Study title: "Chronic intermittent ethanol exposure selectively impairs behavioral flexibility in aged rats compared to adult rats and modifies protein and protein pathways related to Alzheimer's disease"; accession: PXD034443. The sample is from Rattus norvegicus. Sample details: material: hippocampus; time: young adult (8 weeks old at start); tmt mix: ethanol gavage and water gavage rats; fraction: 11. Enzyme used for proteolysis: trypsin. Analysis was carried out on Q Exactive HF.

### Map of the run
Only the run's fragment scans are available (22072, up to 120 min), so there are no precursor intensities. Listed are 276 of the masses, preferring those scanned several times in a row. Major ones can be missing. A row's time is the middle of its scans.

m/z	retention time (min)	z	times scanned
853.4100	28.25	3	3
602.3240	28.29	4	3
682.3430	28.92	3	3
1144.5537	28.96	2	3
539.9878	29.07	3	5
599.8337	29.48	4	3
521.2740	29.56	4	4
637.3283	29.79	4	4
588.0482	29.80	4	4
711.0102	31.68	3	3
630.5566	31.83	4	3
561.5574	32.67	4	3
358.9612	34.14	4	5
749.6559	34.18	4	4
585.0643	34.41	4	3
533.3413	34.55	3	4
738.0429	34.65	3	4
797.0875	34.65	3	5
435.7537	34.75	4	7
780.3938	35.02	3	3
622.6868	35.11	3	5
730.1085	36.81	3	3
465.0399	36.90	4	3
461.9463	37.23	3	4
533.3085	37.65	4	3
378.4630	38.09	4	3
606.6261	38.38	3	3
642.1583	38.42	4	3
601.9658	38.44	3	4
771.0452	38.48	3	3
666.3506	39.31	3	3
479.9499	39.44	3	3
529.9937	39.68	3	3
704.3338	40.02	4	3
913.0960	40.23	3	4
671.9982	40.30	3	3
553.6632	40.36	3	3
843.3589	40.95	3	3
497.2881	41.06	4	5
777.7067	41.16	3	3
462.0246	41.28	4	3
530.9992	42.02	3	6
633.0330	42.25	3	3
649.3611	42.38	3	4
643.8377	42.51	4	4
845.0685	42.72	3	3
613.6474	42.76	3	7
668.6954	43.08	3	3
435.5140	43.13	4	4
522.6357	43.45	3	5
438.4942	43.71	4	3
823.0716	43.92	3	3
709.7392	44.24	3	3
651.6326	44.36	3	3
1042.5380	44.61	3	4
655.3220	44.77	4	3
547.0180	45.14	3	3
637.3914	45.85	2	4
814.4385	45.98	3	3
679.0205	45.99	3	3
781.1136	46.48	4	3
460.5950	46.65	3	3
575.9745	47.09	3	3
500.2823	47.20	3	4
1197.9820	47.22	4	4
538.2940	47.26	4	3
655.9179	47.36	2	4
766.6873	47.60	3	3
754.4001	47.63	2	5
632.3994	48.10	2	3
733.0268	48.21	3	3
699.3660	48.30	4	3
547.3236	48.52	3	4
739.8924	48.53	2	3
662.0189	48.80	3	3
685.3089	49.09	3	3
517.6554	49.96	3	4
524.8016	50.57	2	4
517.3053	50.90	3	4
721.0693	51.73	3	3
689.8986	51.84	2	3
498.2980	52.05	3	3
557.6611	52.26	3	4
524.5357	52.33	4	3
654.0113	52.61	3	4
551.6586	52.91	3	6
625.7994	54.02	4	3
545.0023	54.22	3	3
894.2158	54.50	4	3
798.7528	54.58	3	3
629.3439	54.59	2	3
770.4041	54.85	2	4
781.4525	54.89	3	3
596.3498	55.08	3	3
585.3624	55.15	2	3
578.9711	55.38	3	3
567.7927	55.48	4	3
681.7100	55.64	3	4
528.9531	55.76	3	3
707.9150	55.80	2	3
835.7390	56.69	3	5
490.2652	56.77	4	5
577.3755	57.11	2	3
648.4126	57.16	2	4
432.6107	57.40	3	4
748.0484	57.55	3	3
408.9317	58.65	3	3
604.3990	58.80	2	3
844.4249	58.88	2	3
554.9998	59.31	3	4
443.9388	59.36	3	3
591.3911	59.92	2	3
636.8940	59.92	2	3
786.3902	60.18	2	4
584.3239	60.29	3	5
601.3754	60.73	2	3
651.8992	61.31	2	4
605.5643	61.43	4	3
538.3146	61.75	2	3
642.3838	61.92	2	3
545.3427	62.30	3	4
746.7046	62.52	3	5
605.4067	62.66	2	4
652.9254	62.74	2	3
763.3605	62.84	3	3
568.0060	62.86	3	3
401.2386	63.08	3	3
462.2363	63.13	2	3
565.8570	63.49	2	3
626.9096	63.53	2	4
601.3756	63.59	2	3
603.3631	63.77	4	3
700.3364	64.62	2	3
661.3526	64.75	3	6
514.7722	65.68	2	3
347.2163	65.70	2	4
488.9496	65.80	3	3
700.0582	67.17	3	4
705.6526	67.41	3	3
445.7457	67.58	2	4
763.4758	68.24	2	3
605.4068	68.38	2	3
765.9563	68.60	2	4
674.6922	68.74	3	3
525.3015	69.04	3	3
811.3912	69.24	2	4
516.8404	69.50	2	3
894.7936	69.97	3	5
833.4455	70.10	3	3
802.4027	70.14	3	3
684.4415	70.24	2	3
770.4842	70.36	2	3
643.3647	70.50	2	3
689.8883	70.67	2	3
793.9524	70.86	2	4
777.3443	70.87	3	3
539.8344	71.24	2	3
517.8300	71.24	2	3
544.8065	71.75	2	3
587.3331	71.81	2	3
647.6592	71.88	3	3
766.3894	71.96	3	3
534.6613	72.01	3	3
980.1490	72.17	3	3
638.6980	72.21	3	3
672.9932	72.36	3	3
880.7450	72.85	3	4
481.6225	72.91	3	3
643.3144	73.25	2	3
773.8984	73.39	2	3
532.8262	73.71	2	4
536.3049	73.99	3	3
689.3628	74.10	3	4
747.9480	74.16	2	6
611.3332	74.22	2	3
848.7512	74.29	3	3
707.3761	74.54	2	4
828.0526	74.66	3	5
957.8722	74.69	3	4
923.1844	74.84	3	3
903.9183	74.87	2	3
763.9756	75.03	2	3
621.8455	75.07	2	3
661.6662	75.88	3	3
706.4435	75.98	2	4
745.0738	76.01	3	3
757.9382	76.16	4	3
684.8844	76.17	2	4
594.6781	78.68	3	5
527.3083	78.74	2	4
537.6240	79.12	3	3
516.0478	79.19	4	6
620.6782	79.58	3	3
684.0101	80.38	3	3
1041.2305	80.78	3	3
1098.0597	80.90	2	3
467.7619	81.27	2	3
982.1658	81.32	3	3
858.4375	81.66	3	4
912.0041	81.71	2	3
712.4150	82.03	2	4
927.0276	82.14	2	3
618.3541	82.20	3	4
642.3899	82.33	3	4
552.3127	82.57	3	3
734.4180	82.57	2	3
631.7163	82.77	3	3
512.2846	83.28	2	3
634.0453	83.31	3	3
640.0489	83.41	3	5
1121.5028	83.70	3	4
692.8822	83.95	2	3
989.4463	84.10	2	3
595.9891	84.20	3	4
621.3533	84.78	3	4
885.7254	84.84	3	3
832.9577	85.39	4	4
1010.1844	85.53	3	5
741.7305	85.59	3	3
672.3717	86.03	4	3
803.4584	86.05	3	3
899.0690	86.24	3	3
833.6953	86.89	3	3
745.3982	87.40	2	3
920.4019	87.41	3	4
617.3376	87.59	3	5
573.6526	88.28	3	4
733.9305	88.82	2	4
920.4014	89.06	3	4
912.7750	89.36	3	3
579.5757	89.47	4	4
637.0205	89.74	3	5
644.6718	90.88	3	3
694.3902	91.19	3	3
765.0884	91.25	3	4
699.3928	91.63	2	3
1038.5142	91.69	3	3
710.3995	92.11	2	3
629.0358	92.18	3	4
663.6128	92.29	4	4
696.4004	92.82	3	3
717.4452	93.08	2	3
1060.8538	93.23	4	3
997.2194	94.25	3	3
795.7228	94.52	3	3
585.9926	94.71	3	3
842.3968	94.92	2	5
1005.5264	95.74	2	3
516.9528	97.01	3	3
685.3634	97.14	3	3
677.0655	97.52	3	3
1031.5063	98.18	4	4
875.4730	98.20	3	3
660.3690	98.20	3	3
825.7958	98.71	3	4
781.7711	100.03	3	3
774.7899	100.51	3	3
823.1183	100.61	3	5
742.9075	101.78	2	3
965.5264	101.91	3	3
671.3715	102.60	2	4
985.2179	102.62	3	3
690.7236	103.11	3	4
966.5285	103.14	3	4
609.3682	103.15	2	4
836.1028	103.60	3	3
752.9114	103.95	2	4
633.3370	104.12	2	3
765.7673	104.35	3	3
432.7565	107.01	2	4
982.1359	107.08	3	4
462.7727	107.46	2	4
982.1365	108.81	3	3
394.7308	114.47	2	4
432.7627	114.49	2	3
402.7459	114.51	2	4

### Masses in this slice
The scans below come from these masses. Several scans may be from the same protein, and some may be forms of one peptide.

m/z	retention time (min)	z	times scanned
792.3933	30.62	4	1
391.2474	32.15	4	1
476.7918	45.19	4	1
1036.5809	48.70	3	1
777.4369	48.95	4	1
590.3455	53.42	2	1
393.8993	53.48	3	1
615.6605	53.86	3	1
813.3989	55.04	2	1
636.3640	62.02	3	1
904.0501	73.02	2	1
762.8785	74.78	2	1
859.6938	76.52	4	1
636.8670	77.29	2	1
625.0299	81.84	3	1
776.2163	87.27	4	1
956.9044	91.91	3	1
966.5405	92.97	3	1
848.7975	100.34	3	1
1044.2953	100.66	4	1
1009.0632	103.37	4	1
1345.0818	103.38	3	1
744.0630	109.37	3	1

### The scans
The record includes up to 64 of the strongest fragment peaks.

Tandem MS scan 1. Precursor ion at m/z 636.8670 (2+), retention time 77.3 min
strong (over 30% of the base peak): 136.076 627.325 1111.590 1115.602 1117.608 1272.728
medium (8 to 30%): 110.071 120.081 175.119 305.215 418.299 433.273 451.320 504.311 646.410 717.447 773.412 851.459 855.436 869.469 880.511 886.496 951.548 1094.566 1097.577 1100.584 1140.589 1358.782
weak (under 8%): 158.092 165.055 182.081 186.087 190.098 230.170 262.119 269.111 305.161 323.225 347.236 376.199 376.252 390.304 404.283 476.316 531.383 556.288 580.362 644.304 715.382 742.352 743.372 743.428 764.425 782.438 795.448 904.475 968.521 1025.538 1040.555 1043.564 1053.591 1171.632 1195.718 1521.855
Top hit: (+304.21)-LIDAYAFR
Conf.: 99%
From: Phosphorylase b kinase gamma catalytic chain, skeletal muscle/heart isoform (Phkg1, P13286)
What each peak is:
175.119,y1
556.288,y4
627.325,y5
742.352,y6
855.436,y7
418.299,b1
531.383,b2
646.410,b3
717.447,b4
880.511,b5
951.548,b6
158.092,y1-NH3
305.161,y2-NH3
376.199,y3-NH3
390.304,a1
1272.728,parent
120.081,imm(F)
136.076,imm(Y)
305.215,tag ion

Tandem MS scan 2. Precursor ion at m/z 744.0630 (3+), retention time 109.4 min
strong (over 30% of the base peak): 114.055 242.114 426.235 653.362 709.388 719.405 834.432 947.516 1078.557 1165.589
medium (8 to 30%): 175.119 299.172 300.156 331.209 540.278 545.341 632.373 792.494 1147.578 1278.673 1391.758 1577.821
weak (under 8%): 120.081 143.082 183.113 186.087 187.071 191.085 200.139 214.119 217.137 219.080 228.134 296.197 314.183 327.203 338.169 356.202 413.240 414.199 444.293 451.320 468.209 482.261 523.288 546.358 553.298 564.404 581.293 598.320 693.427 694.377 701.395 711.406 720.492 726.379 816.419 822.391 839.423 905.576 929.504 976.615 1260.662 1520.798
Top hit: (+42.01)-AQLANIGELLSMLDSSTLGVR
Conf.: 99%
From: Hamartin (Tsc1, Q9Z136)
What each peak is:
175.119,y1
331.209,y3
444.293,y4
545.341,y5
632.373,y6
719.405,y7
834.432,y8
947.516,y9
1078.557,y10
1165.589,y11
1278.673,y12
1391.758,y13
1520.798,y14
1577.821,y15
114.055,b1
242.114,b2
426.235,b4
540.278,b5
653.362,b6
839.423,b8
314.183,y3-NH3
701.395,y7-H2O
816.419,y8-H2O
929.504,y9-H2O
1147.578,y11-H2O
1260.662,y12-H2O
338.169,b3-NH3
214.119,a2
327.203,a3
186.087,int AN
187.071,int GE
191.085,int SM-CO
200.139,int NI-CO
219.080,int SM
228.134,int NI
299.172,int LAN
300.156,int IGE
413.240,int IGEL
414.199,int NIGE

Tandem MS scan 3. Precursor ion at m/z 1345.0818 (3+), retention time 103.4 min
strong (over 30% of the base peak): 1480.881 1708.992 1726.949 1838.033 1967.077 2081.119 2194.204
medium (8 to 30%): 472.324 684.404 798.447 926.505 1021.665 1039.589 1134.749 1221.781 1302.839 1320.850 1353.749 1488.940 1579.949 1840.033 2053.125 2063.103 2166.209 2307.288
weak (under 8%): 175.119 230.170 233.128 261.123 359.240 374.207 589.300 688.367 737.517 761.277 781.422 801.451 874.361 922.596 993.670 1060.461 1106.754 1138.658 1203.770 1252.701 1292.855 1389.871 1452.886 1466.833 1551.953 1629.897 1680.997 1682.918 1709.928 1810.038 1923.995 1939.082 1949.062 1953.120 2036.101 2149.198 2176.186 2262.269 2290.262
Top hit: (+304.21)-K(+304.21)GQVLSVC(+57.02)VEEENIIPYITNVLQNPDLALR
Conf.: 99%
From: Clathrin heavy chain 1 (Cltc, P11442)
What each peak is:
175.119,y1
359.240,y3
472.324,y4
684.404,y6
798.447,y7
926.505,y8
1039.589,y9
1138.658,y10
1252.701,y11
1353.749,y12
1466.833,y13
1629.897,y14
1726.949,y15
1840.033,y16
1953.120,y17
737.517,b1
922.596,b3
1021.665,b4
1134.749,b5
1221.781,b6
1320.850,b7
1480.881,b8
1579.949,b9
1708.992,b10
1838.033,b11
1967.077,b12
2081.119,b13
2194.204,b14
2307.288,b15
781.422,y7-NH3
1709.928,y15-NH3
1203.770,b6-H2O
1302.839,b7-H2O
1949.062,b12-H2O
2063.103,b13-H2O
2176.186,b14-H2O
2290.262,b15-NH3
993.670,a4
1106.754,a5
1292.855,a7
1452.886,a8
1551.953,a9
1680.997,a10
1810.038,a11
1939.082,a12
2053.125,a13
2166.209,a14
233.128,int PY-CO
261.123,int PY
374.207,int IPY
589.300,int PYITN
688.367,int PYITNV

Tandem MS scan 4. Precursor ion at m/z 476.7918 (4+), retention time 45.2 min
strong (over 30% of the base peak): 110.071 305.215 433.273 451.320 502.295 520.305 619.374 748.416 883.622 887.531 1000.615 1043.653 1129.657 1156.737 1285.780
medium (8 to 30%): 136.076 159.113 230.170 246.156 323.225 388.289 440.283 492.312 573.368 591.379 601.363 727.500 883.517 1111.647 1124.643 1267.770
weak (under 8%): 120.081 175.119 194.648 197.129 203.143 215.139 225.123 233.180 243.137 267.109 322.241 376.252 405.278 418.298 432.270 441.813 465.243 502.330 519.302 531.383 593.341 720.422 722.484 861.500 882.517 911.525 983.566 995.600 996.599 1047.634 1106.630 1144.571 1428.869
Top hit: (+304.21)-QSVELC(+57.02)K(+304.21)K(+304.21)
Conf.: 99%
From: Clathrin heavy chain 1 (Cltc, P11442)
What each peak is:
451.320,y1
883.622,y2
1043.653,y3
1156.737,y4
1285.780,y5
433.273,b1
520.305,b2
619.374,b3
748.416,b4
861.500,b5
1267.770,y5-H2O
502.295,b2-H2O
601.363,b3-H2O
405.278,a1
492.312,a2
591.379,a3
720.422,a4
593.341,int C(+57.02)K(+304.21)
305.215,tag ion

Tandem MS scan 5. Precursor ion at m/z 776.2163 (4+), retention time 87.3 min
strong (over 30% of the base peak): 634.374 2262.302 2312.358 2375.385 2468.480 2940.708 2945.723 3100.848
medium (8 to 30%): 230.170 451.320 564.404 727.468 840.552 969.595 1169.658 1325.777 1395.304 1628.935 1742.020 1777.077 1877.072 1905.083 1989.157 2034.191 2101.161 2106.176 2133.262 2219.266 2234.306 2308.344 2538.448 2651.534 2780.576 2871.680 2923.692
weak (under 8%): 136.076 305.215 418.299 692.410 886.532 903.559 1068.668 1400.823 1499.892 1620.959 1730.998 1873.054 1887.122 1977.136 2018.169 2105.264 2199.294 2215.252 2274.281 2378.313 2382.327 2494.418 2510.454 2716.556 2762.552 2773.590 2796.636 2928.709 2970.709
Top hit: (+304.21)-LTDIRPIPDK(+304.21)EFVEIYIK(+304.21)
Conf.: 99%
From: Syndetin (Vps50, F1LSG8)
What each peak is:
451.320,y1
564.404,y2
727.468,y3
840.552,y4
969.595,y5
1068.668,y6
1777.077,y9
1989.157,y11
2199.294,y13
2468.480,y15
418.299,b1
634.374,b3
903.559,b5
1325.777,b9
1887.122,b11
2034.191,b12
2133.262,b13
2262.302,b14
2375.385,b15
2538.448,b16
2651.534,b17
886.532,b5-NH3
2105.264,a13
2234.306,a14
2510.454,a16
136.076,imm(Y)
305.215,tag ion

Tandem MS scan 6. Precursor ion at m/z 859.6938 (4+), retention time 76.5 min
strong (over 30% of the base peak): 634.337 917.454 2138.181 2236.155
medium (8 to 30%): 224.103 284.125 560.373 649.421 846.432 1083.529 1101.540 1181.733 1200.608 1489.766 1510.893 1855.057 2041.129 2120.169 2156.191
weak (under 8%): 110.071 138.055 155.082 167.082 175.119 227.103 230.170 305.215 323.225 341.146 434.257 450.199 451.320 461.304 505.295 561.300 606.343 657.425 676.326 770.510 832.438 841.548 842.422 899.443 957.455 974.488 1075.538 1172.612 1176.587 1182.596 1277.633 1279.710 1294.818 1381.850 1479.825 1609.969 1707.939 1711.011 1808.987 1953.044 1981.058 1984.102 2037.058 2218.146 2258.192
Top hit: (+304.21)-EAEPEGPSVPGEGSTVESLPRPLS(+79.97)PTK(+304.21)
Conf.: 95%
From: Protein phosphatase 1, regulatory subunit 13B (Ppp1r13b, A0ABK0LM46)
What each peak is:
451.320,y1
649.421,y3
1279.710,y8
1479.825,y10
1707.939,y12
1808.987,y13
1953.044,y15
2236.155,y18
434.257,b1
505.295,b2
634.337,b3
917.454,b6
1101.540,b8
1200.608,b9
1181.733,y8-H3PO4
1294.818,y9-H3PO4
1381.850,y10-H3PO4
1510.893,y11-H3PO4
1609.969,y12-H3PO4
1711.011,y13-H3PO4
1855.057,y15-H3PO4
1984.102,y16-H3PO4
2041.129,y17-H3PO4
2138.181,y18-H3PO4
2218.146,y18-H2O
842.422,b5-H2O
899.443,b6-H2O
1083.529,b8-H2O
1182.596,b9-H2O
606.343,a3
1172.612,a9
155.082,int GP
227.103,int EP
284.125,int PEG
341.146,int PGEG
305.215,tag ion

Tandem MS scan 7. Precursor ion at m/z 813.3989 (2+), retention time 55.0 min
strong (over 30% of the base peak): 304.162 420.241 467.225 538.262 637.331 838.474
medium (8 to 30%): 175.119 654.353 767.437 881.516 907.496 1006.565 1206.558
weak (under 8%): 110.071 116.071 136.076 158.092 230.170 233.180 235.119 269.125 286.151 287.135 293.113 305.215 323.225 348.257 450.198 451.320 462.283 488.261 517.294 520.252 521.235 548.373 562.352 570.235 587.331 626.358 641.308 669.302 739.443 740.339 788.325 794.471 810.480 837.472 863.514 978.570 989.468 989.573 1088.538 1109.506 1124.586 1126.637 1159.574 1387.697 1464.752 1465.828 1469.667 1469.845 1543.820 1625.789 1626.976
Top hit: (+304.21)-DPHLAC(+47.98)VAYER
Conf.: 90%
From: Clathrin heavy chain 1 (Cltc, P11442)
What each peak is:
175.119,y1
304.162,y2
467.225,y3
538.262,y4
637.331,y5
788.325,y6
1109.506,y9
1206.558,y10
420.241,b1
517.294,b2
654.353,b3
767.437,b4
838.474,b5
989.468,b6
1088.538,b7
1159.574,b8
158.092,y1-NH3
286.151,y2-H2O
287.135,y2-NH3
450.198,y3-NH3
520.252,y4-H2O
521.235,y4-NH3
626.358,a3
739.443,a4
810.480,a5
1625.789,parent
235.119,int PH
293.113,int YE
570.235,int PHLAC(+47.98)
669.302,int PHLAC(+47.98)V
110.071,imm(H)
136.076,imm(Y)
305.215,tag ion

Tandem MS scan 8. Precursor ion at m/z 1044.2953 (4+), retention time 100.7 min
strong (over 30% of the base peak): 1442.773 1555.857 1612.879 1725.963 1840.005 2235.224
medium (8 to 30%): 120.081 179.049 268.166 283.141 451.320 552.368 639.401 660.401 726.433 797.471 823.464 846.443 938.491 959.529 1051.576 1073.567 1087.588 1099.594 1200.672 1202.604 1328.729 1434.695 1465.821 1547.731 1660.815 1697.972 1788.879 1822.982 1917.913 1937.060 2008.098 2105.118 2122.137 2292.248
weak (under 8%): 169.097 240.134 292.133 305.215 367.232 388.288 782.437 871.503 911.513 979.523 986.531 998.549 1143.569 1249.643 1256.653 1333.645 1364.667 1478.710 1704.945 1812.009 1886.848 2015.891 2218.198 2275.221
Top hit: (+304.21)-FQEHLQLQNLGINPANIGFSTLTMESDK(+304.21)FIC(+57.02)
Conf.: 99%
From: Clathrin heavy chain 1 (Cltc, P11442)
What each peak is:
179.049,y1
292.133,y2
871.503,y4
986.531,y5
1073.567,y6
1202.604,y7
1333.645,y8
1434.695,y9
846.443,b4
959.529,b5
1087.588,b6
1200.672,b7
1328.729,b8
1442.773,b9
1555.857,b10
1612.879,b11
1725.963,b12
1840.005,b13
1937.060,b14
2008.098,b15
2122.137,b16
2235.224,b17
2292.248,b18
1822.982,b13-NH3
2105.118,b16-NH3
2218.198,b17-NH3
2275.221,b18-NH3
1697.972,a12
1812.009,a13
169.097,int PA
283.141,int NPA
782.437,int SDK(+304.21)F
120.081,imm(F)
305.215,tag ion

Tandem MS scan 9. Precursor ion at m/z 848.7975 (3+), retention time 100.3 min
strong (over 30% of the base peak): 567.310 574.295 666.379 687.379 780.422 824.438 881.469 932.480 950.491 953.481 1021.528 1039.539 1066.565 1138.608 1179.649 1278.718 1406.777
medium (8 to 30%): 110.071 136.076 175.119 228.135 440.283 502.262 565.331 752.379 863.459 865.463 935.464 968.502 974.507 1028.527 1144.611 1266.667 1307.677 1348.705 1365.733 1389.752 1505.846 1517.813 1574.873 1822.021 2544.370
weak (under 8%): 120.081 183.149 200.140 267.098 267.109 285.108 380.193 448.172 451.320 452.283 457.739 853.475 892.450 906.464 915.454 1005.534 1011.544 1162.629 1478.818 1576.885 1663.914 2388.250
Top hit: (+304.21)-FDVNTSAVQVLIEHIGNLDR
Conf.: 99%
From: Clathrin heavy chain 1 (Cltc, P11442)
What each peak is:
175.119,y1
574.295,y5
687.379,y6
824.438,y7
953.481,y8
1066.565,y9
1179.649,y10
1278.718,y11
1406.777,y12
1505.846,y13
1576.885,y14
1663.914,y15
452.283,b1
567.310,b2
666.379,b3
780.422,b4
881.469,b5
968.502,b6
1039.539,b7
1138.608,b8
1266.667,b9
1365.733,b10
1478.818,b11
935.464,y8-H2O
1162.629,y10-NH3
1389.752,y12-NH3
863.459,b5-H2O
950.491,b6-H2O
1021.528,b7-H2O
1348.705,b10-NH3
1574.873,b12-NH3
853.475,a5
1011.544,a7
2544.370,parent
200.140,int VQ-CO
228.135,int VQ
267.109,int EH
380.193,int IEH
110.071,imm(H)
120.081,imm(F)

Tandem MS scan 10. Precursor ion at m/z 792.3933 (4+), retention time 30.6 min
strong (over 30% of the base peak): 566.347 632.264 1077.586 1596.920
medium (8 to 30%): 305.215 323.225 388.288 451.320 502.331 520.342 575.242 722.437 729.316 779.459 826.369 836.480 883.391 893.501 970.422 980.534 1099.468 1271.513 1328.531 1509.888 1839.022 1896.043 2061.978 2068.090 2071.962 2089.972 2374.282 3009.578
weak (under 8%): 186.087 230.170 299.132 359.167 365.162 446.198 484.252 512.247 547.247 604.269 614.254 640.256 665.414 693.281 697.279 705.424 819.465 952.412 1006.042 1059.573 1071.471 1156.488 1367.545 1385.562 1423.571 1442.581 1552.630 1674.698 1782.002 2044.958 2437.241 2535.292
Top hit: RDSSEGPPGSEGDGGGQSK(+304.21)PSGGGGVDK(+304.21)
Conf.: 99%
From: SNF-related serine/threonine-protein kinase (Snrk, Q63553)
What each peak is:
451.320,y1
566.347,y2
665.414,y3
722.437,y4
779.459,y5
836.480,y6
893.501,y7
980.534,y8
1077.586,y9
1509.888,y10
1596.920,y11
1782.002,y13
1839.022,y14
1896.043,y15
1006.042,y16++
2068.090,y17
2535.292,y22
359.167,b3
446.198,b4
575.242,b5
632.264,b6
729.316,b7
365.162,b7++
826.369,b8
883.391,b9
970.422,b10
1099.468,b11
1156.488,b12
1271.513,b13
1328.531,b14
1385.562,b15
693.281,b15++
1442.581,b16
2089.972,b19
1059.573,y9-H2O
614.254,b6-H2O
952.412,b10-H2O
1367.545,b15-H2O
1552.630,b17-H2O
2071.962,b19-H2O
547.247,a5
604.269,a6
1071.471,a11
2061.978,a19
186.087,int GQ
502.331,int SK(+304.21)-H2O
520.342,int SK(+304.21)
705.424,int GQSK(+304.21)
305.215,tag ion

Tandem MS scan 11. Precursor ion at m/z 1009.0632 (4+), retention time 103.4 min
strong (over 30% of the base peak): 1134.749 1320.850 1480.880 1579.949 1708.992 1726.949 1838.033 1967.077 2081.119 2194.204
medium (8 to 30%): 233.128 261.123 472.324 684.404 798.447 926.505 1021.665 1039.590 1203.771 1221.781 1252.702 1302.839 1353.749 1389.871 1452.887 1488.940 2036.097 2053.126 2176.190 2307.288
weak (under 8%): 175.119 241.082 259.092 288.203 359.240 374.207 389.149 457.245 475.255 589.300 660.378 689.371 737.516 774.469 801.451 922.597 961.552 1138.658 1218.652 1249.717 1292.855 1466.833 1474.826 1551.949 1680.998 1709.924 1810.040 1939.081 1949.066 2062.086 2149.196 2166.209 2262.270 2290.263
Same neutral mass as scan 3, at another charge and at about the same time. The peaks in common include that scan's y7, y8, y9, y10, y11, y12, y13 and y15.
Top hit: (+304.21)-K(+304.21)GQVLSVC(+57.02)VEEENIIPYITNVLQNPDLALR
Conf.: 99%
From: Clathrin heavy chain 1 (Cltc, P11442)
What each peak is:
175.119,y1
288.203,y2
359.240,y3
472.324,y4
684.404,y6
798.447,y7
926.505,y8
1039.590,y9
1138.658,y10
1252.702,y11
1353.749,y12
1466.833,y13
1726.949,y15
737.516,b1
922.597,b3
1021.665,b4
1134.749,b5
1221.781,b6
1320.850,b7
1480.880,b8
1579.949,b9
1708.992,b10
1838.033,b11
1967.077,b12
2081.119,b13
2194.204,b14
2307.288,b15
1709.924,y15-NH3
1218.652,y21-H2O++
1203.771,b6-H2O
1302.839,b7-H2O
1949.066,b12-H2O
2176.190,b14-H2O
2290.263,b15-NH3
1292.855,a7
1452.887,a8
1551.949,a9
1680.998,a10
1810.040,a11
1939.081,a12
2053.126,a13
2166.209,a14
233.128,int PY-CO
241.082,int EE-H2O
259.092,int EE
261.123,int PY
374.207,int IPY
389.149,int C(+57.02)VE
475.255,int PYIT
589.300,int PYITN

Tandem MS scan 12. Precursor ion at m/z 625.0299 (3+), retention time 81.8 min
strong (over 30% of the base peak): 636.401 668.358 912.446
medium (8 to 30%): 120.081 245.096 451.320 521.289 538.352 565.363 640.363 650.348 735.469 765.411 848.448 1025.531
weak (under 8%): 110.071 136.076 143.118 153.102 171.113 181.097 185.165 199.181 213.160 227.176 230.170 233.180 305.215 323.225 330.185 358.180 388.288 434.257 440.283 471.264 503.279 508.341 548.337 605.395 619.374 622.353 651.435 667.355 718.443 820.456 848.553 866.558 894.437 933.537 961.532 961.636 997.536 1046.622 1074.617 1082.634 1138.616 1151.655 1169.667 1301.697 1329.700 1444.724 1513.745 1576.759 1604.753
Top hit: (+304.21)-ESFPM(+15.99)ILVANK(+304.21)
Conf.: 99%
From: Ras-related protein M-Ras (Mras, P97538)
What each peak is:
451.320,y1
565.363,y2
636.401,y3
735.469,y4
848.553,y5
961.636,y6
434.257,b1
521.289,b2
668.358,b3
765.411,b4
912.446,b5
1025.531,b6
1138.616,b7
548.337,y2-NH3
619.374,y3-NH3
718.443,y4-NH3
503.279,b2-H2O
650.348,b3-H2O
848.448,b5-CH4SO
894.437,b5-H2O
961.532,b6-CH4SO
1074.617,b7-CH4SO
640.363,a3
997.536,a6
143.118,int VA-CO
171.113,int VA
185.165,int LV-CO
199.181,int IL-CO
213.160,int LV
227.176,int IL
245.096,int PM(+15.99)
358.180,int PM(+15.99)I
471.264,int PM(+15.99)IL
120.081,imm(F)
305.215,tag ion

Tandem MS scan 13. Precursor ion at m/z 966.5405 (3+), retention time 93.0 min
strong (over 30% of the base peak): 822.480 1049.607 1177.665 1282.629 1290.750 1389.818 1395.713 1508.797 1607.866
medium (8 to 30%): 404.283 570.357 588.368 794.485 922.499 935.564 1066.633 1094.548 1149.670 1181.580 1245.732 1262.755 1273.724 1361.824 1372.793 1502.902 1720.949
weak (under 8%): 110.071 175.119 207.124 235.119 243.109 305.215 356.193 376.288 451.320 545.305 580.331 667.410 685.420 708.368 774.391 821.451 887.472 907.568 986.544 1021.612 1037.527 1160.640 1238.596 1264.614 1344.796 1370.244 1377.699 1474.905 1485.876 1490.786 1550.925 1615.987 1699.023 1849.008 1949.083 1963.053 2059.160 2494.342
Top hit: (+304.21)-VPSPHLNQLVILTSGDTLYGLAER
Conf.: 99%
From: Syndetin (Vps50, F1LSG8)
What each peak is:
175.119,y1
545.305,y5
708.368,y6
821.451,y7
922.499,y8
1037.527,y9
1094.548,y10
1181.580,y11
1282.629,y12
1395.713,y13
1508.797,y14
1607.866,y15
1720.949,y16
1849.008,y17
1963.053,y18
2494.342,y23
404.283,b1
588.368,b3
685.420,b4
822.480,b5
935.564,b6
1049.607,b7
1177.665,b8
1290.750,b9
1389.818,b10
1502.902,b11
1615.987,b12
1264.614,y12-H2O
1377.699,y13-H2O
1490.786,y14-H2O
570.357,b3-H2O
667.410,b4-H2O
1160.640,b8-NH3
580.331,b8-H2O++
1273.724,b9-NH3
1372.793,b10-NH3
1485.876,b11-NH3
1699.023,b13-H2O
2059.160,b17-H2O
376.288,a1
794.485,a5
907.568,a6
1021.612,a7
1149.670,a8
1262.755,a9
1361.824,a10
1474.905,a11
207.124,int PH-CO
235.119,int PH
243.109,int NQ
356.193,int LNQ
110.071,imm(H)
305.215,tag ion

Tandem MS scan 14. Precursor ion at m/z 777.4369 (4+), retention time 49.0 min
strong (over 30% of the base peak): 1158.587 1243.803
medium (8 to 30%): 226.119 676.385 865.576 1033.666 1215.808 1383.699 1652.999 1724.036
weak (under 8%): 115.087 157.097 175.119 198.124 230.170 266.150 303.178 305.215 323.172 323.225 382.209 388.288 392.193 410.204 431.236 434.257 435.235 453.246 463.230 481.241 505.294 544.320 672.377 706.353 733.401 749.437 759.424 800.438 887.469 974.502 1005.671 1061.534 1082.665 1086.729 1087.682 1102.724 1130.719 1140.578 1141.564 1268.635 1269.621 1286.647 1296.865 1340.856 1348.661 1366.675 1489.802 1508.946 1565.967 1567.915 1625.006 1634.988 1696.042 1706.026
Top hit: (+304.21)-QK(+304.21)PAPLPPAGSAPQPSSSQQIQQR
Conf.: 99%
From: Protein phosphatase 1, regulatory subunit 13B (Ppp1r13b, A0ABK0LM46)
What each peak is:
175.119,y1
303.178,y2
431.236,y3
544.320,y4
672.377,y5
800.438,y6
887.469,y7
974.502,y8
1061.534,y9
1158.587,y10
1286.647,y11
1383.699,y12
865.576,b2
1033.666,b4
1130.719,b5
1243.803,b6
1340.856,b7
1508.946,b9
1565.967,b10
1652.999,b11
1724.036,b12
435.235,y7-H2O++
1140.578,y10-H2O
1141.564,y10-NH3
1268.635,y11-H2O
1269.621,y11-NH3
1366.675,y12-NH3
1634.988,b11-H2O
1706.026,b12-H2O
1005.671,a4
1102.724,a5
1215.808,a6
1625.006,a11
1696.042,a12
198.124,int PQ-CO
226.119,int PQ
266.150,int PAP
323.172,int PQP
410.204,int PQPS
481.241,int PPAGSA
305.215,tag ion

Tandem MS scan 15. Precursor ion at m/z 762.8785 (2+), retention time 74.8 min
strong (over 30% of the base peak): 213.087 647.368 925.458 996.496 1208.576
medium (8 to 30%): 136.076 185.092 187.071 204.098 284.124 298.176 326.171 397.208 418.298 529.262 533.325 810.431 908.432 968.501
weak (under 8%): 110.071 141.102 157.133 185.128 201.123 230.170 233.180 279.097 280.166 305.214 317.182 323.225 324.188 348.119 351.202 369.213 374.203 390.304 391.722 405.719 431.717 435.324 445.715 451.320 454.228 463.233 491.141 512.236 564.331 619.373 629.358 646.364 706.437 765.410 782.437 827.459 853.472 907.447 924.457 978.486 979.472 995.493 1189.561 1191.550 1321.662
Top hit: (+304.21)-LDNYDAPDIAN
Conf.: 99%
From: Clathrin heavy chain 1 (Cltc, P11442)
What each peak is:
204.098,y2
317.182,y3
529.262,y5
418.298,b1
533.325,b2
647.368,b3
810.431,b4
925.458,b5
996.496,b6
1208.576,b8
1321.662,b9
187.071,y2-NH3
512.236,y5-NH3
629.358,b3-H2O
907.447,b5-H2O
908.432,b5-NH3
978.486,b6-H2O
979.472,b6-NH3
1191.550,b8-NH3
390.304,a1
619.373,a3
782.437,a4
968.501,a6
157.133,int IA-CO
185.092,int PD-CO
185.128,int IA
213.087,int PD
279.097,int YD
284.124,int DAP
326.171,int PDI
397.208,int APDI
136.076,imm(Y)
305.214,tag ion

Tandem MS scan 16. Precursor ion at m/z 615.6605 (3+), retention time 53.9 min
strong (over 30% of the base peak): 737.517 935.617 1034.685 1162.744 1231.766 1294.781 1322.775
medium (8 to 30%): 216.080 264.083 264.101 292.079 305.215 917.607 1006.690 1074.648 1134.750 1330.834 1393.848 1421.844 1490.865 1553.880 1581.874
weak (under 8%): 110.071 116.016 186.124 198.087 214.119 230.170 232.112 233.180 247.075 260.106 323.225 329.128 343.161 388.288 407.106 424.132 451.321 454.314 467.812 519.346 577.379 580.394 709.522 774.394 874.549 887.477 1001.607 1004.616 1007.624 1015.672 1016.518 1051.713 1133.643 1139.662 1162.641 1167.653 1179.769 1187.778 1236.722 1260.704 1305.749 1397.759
Top hit: (+304.21)-K(+304.21)PTVQC(+57.02)VC(+57.02)MN
Conf.: 99%
From: Fructose-2,6-bisphosphatase TIGAR (Tigar, A0A0G2K8S8)
What each peak is:
264.101,y2
424.132,y3
737.517,b1
935.617,b3
1034.685,b4
1162.744,b5
1322.775,b6
1421.844,b7
1581.874,b8
247.075,y2-NH3
407.106,y3-NH3
917.607,b3-H2O
1305.749,b6-NH3
709.522,a1
1006.690,a4
1134.750,a5
1294.781,a6
1393.848,a7
1553.880,a8
232.112,int C(+57.02)V-CO
260.106,int C(+57.02)V
264.083,int C(+57.02)M-CO
292.079,int C(+57.02)M
305.215,tag ion

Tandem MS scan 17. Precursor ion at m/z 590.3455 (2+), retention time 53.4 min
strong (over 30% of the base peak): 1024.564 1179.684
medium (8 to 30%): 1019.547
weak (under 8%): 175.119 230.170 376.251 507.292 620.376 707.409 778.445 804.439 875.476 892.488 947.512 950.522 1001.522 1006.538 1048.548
Top hit: (+304.21)-AMLSANIR
Conf.: 90%
From: Clathrin heavy chain 1 (Cltc, P11442)
What each peak is:
175.119,y1
804.439,y7
376.251,b1
507.292,b2
620.376,b3
707.409,b4
778.445,b5
892.488,b6
1179.684,parent

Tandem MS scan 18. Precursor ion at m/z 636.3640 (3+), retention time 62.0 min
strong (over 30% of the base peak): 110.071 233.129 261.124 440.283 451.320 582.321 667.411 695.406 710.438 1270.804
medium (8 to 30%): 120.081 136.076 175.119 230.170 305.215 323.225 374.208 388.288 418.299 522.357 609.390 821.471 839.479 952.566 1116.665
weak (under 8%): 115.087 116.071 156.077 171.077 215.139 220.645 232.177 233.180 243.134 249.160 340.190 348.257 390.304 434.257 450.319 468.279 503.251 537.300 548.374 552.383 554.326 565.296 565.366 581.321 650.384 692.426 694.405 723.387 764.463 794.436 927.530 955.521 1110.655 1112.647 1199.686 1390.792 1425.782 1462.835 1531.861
Top hit: (+304.21)-YNIPYIETSAK(+304.21)
Conf.: 99%
From: Ras-related protein M-Ras (Mras, P97538)
What each peak is:
451.320,y1
522.357,y2
609.390,y3
710.438,y4
839.479,y5
952.566,y6
468.279,b1
582.321,b2
695.406,b3
955.521,b5
692.426,y4-H2O
821.471,y5-H2O
565.296,b2-NH3
440.283,a1
554.326,a2
667.411,a3
927.530,a5
215.139,int IE-CO
233.129,int PY-CO
243.134,int IE
261.124,int PY
374.208,int IPY
503.251,int PYIE
136.076,imm(Y)
305.215,tag ion

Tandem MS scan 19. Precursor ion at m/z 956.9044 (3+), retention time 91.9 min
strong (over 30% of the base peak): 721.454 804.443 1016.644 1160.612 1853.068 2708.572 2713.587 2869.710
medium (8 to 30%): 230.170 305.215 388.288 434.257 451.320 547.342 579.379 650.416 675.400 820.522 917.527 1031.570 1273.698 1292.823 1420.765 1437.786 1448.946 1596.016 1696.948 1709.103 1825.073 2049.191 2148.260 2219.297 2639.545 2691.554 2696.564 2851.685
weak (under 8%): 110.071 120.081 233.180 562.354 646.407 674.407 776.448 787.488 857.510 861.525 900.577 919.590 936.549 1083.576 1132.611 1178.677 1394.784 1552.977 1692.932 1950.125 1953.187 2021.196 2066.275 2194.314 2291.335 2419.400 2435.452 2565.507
Top hit: (+304.21)-ELQELNELFK(+304.21)PVVAAQK(+304.21)
Conf.: 99%
From: Zinc finger CCCH domain-containing protein 15 (Zc3h15, Q6U6G5)
What each peak is:
451.320,y1
579.379,y2
650.416,y3
721.454,y4
820.522,y5
919.590,y6
1016.644,y7
1448.946,y8
1596.016,y9
1709.103,y10
2194.314,y14
2435.452,y16
434.257,b1
547.342,b2
675.400,b3
804.443,b4
917.527,b5
1031.570,b6
1160.612,b7
1273.698,b8
1420.765,b9
1853.068,b10
1950.125,b11
2049.191,b12
2148.260,b13
2219.297,b14
562.354,y2-NH3
776.448,a4
1132.611,a7
1825.073,a10
2021.196,a12
120.081,imm(F)
305.215,tag ion

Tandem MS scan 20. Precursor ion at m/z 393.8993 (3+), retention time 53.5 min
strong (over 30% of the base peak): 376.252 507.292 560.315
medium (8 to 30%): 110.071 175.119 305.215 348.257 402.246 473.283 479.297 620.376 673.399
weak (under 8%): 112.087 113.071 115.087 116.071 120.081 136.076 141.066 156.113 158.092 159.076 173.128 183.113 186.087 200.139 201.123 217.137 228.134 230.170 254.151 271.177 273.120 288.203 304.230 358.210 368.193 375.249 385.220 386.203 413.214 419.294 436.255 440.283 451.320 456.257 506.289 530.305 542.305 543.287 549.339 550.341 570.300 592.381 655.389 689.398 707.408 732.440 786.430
Same neutral mass as scan 17, at another charge and at about the same time. Recurring here: scan 17's b1, b2, b3, b4 and y1.
Top hit: (+304.21)-AMLSANIR
Conf.: 99%
From: Clathrin heavy chain 1 (Cltc, P11442)
What each peak is:
175.119,y1
288.203,y2
402.246,y3
473.283,y4
560.315,y5
673.399,y6
376.252,b1
507.292,b2
620.376,b3
707.408,b4
158.092,y1-NH3
271.177,y2-NH3
385.220,y3-NH3
456.257,y4-NH3
542.305,y5-H2O
543.287,y5-NH3
655.389,y6-H2O
786.430,y7-H2O
689.398,b4-H2O
348.257,a1
479.297,a2
592.381,a3
141.066,int SA-H2O
159.076,int SA
173.128,int LS-CO
183.113,int LS-H2O
186.087,int AN
200.139,int NI-CO
201.123,int LS
228.134,int NI
273.120,int SAN
386.203,int LSAN
112.087,imm(R-NH3)
305.215,tag ion

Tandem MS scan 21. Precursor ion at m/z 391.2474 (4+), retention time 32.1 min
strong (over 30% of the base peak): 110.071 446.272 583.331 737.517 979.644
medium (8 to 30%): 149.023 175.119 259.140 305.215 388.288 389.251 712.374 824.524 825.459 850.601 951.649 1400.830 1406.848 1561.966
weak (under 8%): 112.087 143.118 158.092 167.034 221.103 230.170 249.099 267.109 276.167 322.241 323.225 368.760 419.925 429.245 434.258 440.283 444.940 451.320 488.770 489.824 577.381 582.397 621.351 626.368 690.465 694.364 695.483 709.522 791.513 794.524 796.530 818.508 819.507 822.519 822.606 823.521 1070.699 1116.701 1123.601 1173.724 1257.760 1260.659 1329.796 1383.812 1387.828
Top hit: (+304.21)-K(+304.21)LEHGLTR
Conf.: 99%
From: Syndetin (Vps50, F1LSG8)
What each peak is:
175.119,y1
276.167,y2
389.251,y3
446.272,y4
583.331,y5
712.374,y6
825.459,y7
737.517,b1
850.601,b2
979.644,b3
1116.701,b4
1173.724,b5
158.092,y1-NH3
259.140,y2-NH3
429.245,y4-NH3
694.364,y6-H2O
709.522,a1
822.606,a2
951.649,a3
1561.966,parent
249.099,int EH-H2O
267.109,int EH
110.071,imm(H)
112.087,imm(R-NH3)
305.215,tag ion

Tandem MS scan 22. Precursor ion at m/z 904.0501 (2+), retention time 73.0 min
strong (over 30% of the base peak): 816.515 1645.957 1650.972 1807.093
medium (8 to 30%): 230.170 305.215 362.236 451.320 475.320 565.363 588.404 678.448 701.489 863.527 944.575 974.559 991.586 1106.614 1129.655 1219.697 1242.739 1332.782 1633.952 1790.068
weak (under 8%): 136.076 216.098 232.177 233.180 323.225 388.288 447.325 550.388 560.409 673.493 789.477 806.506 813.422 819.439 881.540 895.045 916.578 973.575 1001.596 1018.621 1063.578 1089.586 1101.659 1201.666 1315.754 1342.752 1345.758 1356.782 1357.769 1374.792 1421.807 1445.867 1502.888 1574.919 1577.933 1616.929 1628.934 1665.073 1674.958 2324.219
Top hit: (+304.21)-GILLDQGQLNK(+304.21)
Conf.: 99%
From: Clathrin heavy chain 1 (Cltc, P11442)
What each peak is:
451.320,y1
565.363,y2
678.448,y3
806.506,y4
863.527,y5
991.586,y6
1106.614,y7
1219.697,y8
1332.782,y9
1445.867,y10
362.236,b1
475.320,b2
588.404,b3
701.489,b4
816.515,b5
944.575,b6
1001.596,b7
1129.655,b8
1242.739,b9
1356.782,b10
789.477,y4-NH3
974.559,y6-NH3
1089.586,y7-NH3
1315.754,y9-NH3
447.325,a2
560.409,a3
673.493,a4
916.578,a6
1101.659,a8
895.045,parent-H2O++
1807.093,parent
305.215,tag ion

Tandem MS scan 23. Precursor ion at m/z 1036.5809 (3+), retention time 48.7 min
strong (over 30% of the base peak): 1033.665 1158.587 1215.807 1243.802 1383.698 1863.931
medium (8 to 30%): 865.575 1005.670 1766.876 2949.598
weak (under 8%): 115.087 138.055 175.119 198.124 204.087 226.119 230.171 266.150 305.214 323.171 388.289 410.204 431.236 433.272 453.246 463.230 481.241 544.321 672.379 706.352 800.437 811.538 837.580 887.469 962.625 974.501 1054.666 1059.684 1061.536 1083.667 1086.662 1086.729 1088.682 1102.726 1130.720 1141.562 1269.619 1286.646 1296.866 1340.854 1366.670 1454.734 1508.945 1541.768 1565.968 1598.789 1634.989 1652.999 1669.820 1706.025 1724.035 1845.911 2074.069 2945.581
Top hit: (+304.21)-QK(+304.21)PAPLPPAGSAPQPSSSQQIQQR via the M+1 peak
Conf.: 99%
From: Protein phosphatase 1, regulatory subunit 13B (Ppp1r13b, A0ABK0LM46)
What each peak is:
175.119,y1
431.236,y3
544.321,y4
672.379,y5
800.437,y6
887.469,y7
974.501,y8
1061.536,y9
1158.587,y10
1286.646,y11
1383.698,y12
1454.734,y13
1541.768,y14
1598.789,y15
1669.820,y16
1766.876,y17
1863.931,y18
2074.069,y20
433.272,b1
865.575,b2
962.625,b3
1033.665,b4
1130.720,b5
1243.802,b6
1340.854,b7
1508.945,b9
1565.968,b10
1652.999,b11
1724.035,b12
1141.562,y10-NH3
1269.619,y11-NH3
1366.670,y12-NH3
1845.911,y18-H2O
1634.989,b11-H2O
1706.025,b12-H2O
837.580,a2
1005.670,a4
1102.726,a5
1215.807,a6
198.124,int PQ-CO
226.119,int PQ
266.150,int PAP
323.171,int PQP
410.204,int PQPS
481.241,int PPAGSA
305.214,tag ion

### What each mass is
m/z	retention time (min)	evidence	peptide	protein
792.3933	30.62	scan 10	RDSSEGPPGSEGDGGGQSK(+304.21)PSGGGGVDK(+304.21)	Snrk
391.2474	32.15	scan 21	(+304.21)-K(+304.21)LEHGLTR	Vps50
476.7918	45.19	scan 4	(+304.21)-QSVELC(+57.02)K(+304.21)K(+304.21)	Cltc
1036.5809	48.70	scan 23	(+304.21)-QK(+304.21)PAPLPPAGSAPQPSSSQQIQQR via the M+1 peak	Ppp1r13b
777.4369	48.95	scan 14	(+304.21)-QK(+304.21)PAPLPPAGSAPQPSSSQQIQQR	Ppp1r13b
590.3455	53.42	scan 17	(+304.21)-AMLSANIR	Cltc
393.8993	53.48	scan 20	(+304.21)-AMLSANIR	Cltc
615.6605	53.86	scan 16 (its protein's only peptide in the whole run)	(+304.21)-K(+304.21)PTVQC(+57.02)VC(+57.02)MN	Tigar (rests on one peptide)
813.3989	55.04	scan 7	(+304.21)-DPHLAC(+47.98)VAYER	Cltc
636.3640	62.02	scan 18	(+304.21)-YNIPYIETSAK(+304.21)	Mras
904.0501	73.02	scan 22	(+304.21)-GILLDQGQLNK(+304.21)	Cltc
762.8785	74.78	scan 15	(+304.21)-LDNYDAPDIAN	Cltc
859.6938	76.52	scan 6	(+304.21)-EAEPEGPSVPGEGSTVESLPRPLS(+79.97)PTK(+304.21)	Ppp1r13b
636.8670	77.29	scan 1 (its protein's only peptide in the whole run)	(+304.21)-LIDAYAFR	Phkg1 (rests on one peptide)
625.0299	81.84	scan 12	(+304.21)-ESFPM(+15.99)ILVANK(+304.21)	Mras
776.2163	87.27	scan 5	(+304.21)-LTDIRPIPDK(+304.21)EFVEIYIK(+304.21)	Vps50
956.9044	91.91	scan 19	(+304.21)-ELQELNELFK(+304.21)PVVAAQK(+304.21)	Zc3h15
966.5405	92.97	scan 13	(+304.21)-VPSPHLNQLVILTSGDTLYGLAER	Vps50
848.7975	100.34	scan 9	(+304.21)-FDVNTSAVQVLIEHIGNLDR	Cltc
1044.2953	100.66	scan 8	(+304.21)-FQEHLQLQNLGINPANIGFSTLTMESDK(+304.21)FIC(+57.02)	Cltc
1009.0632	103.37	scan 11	(+304.21)-K(+304.21)GQVLSVC(+57.02)VEEENIIPYITNVLQNPDLALR	Cltc
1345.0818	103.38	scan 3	(+304.21)-K(+304.21)GQVLSVC(+57.02)VEEENIIPYITNVLQNPDLALR	Cltc
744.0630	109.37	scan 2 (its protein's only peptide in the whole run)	(+42.01)-AQLANIGELLSMLDSSTLGVR	Tsc1 (rests on one peptide)

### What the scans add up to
- Scans 3, 4, 7, 8, 9, 11, 15, 17, 20 and 22: 8 peptides of Clathrin heavy chain 1 (Cltc, P11442). These scans cover residues 9-39, 321-350, 419-429, 669-676, 913-923, 1047-1057, 1075-1094 and 1523-1530 of its 1675 residues.
- Scans 5, 13 and 21: 3 peptides of Syndetin (Vps50, F1LSG8). These scans cover residues 379-386, 706-729 and 891-908 of its 964 residues.
- Scans 6, 14 and 23: 2 peptides of Protein phosphatase 1, regulatory subunit 13B (Ppp1r13b, A0ABK0LM46). These scans cover residues 594-617 and 744-770 of its 1185 residues.
- Scans 12 and 18: 2 peptides of Ras-related protein M-Ras (Mras, P97538). These scans cover residues 117-127 and 148-158 of its 208 residues.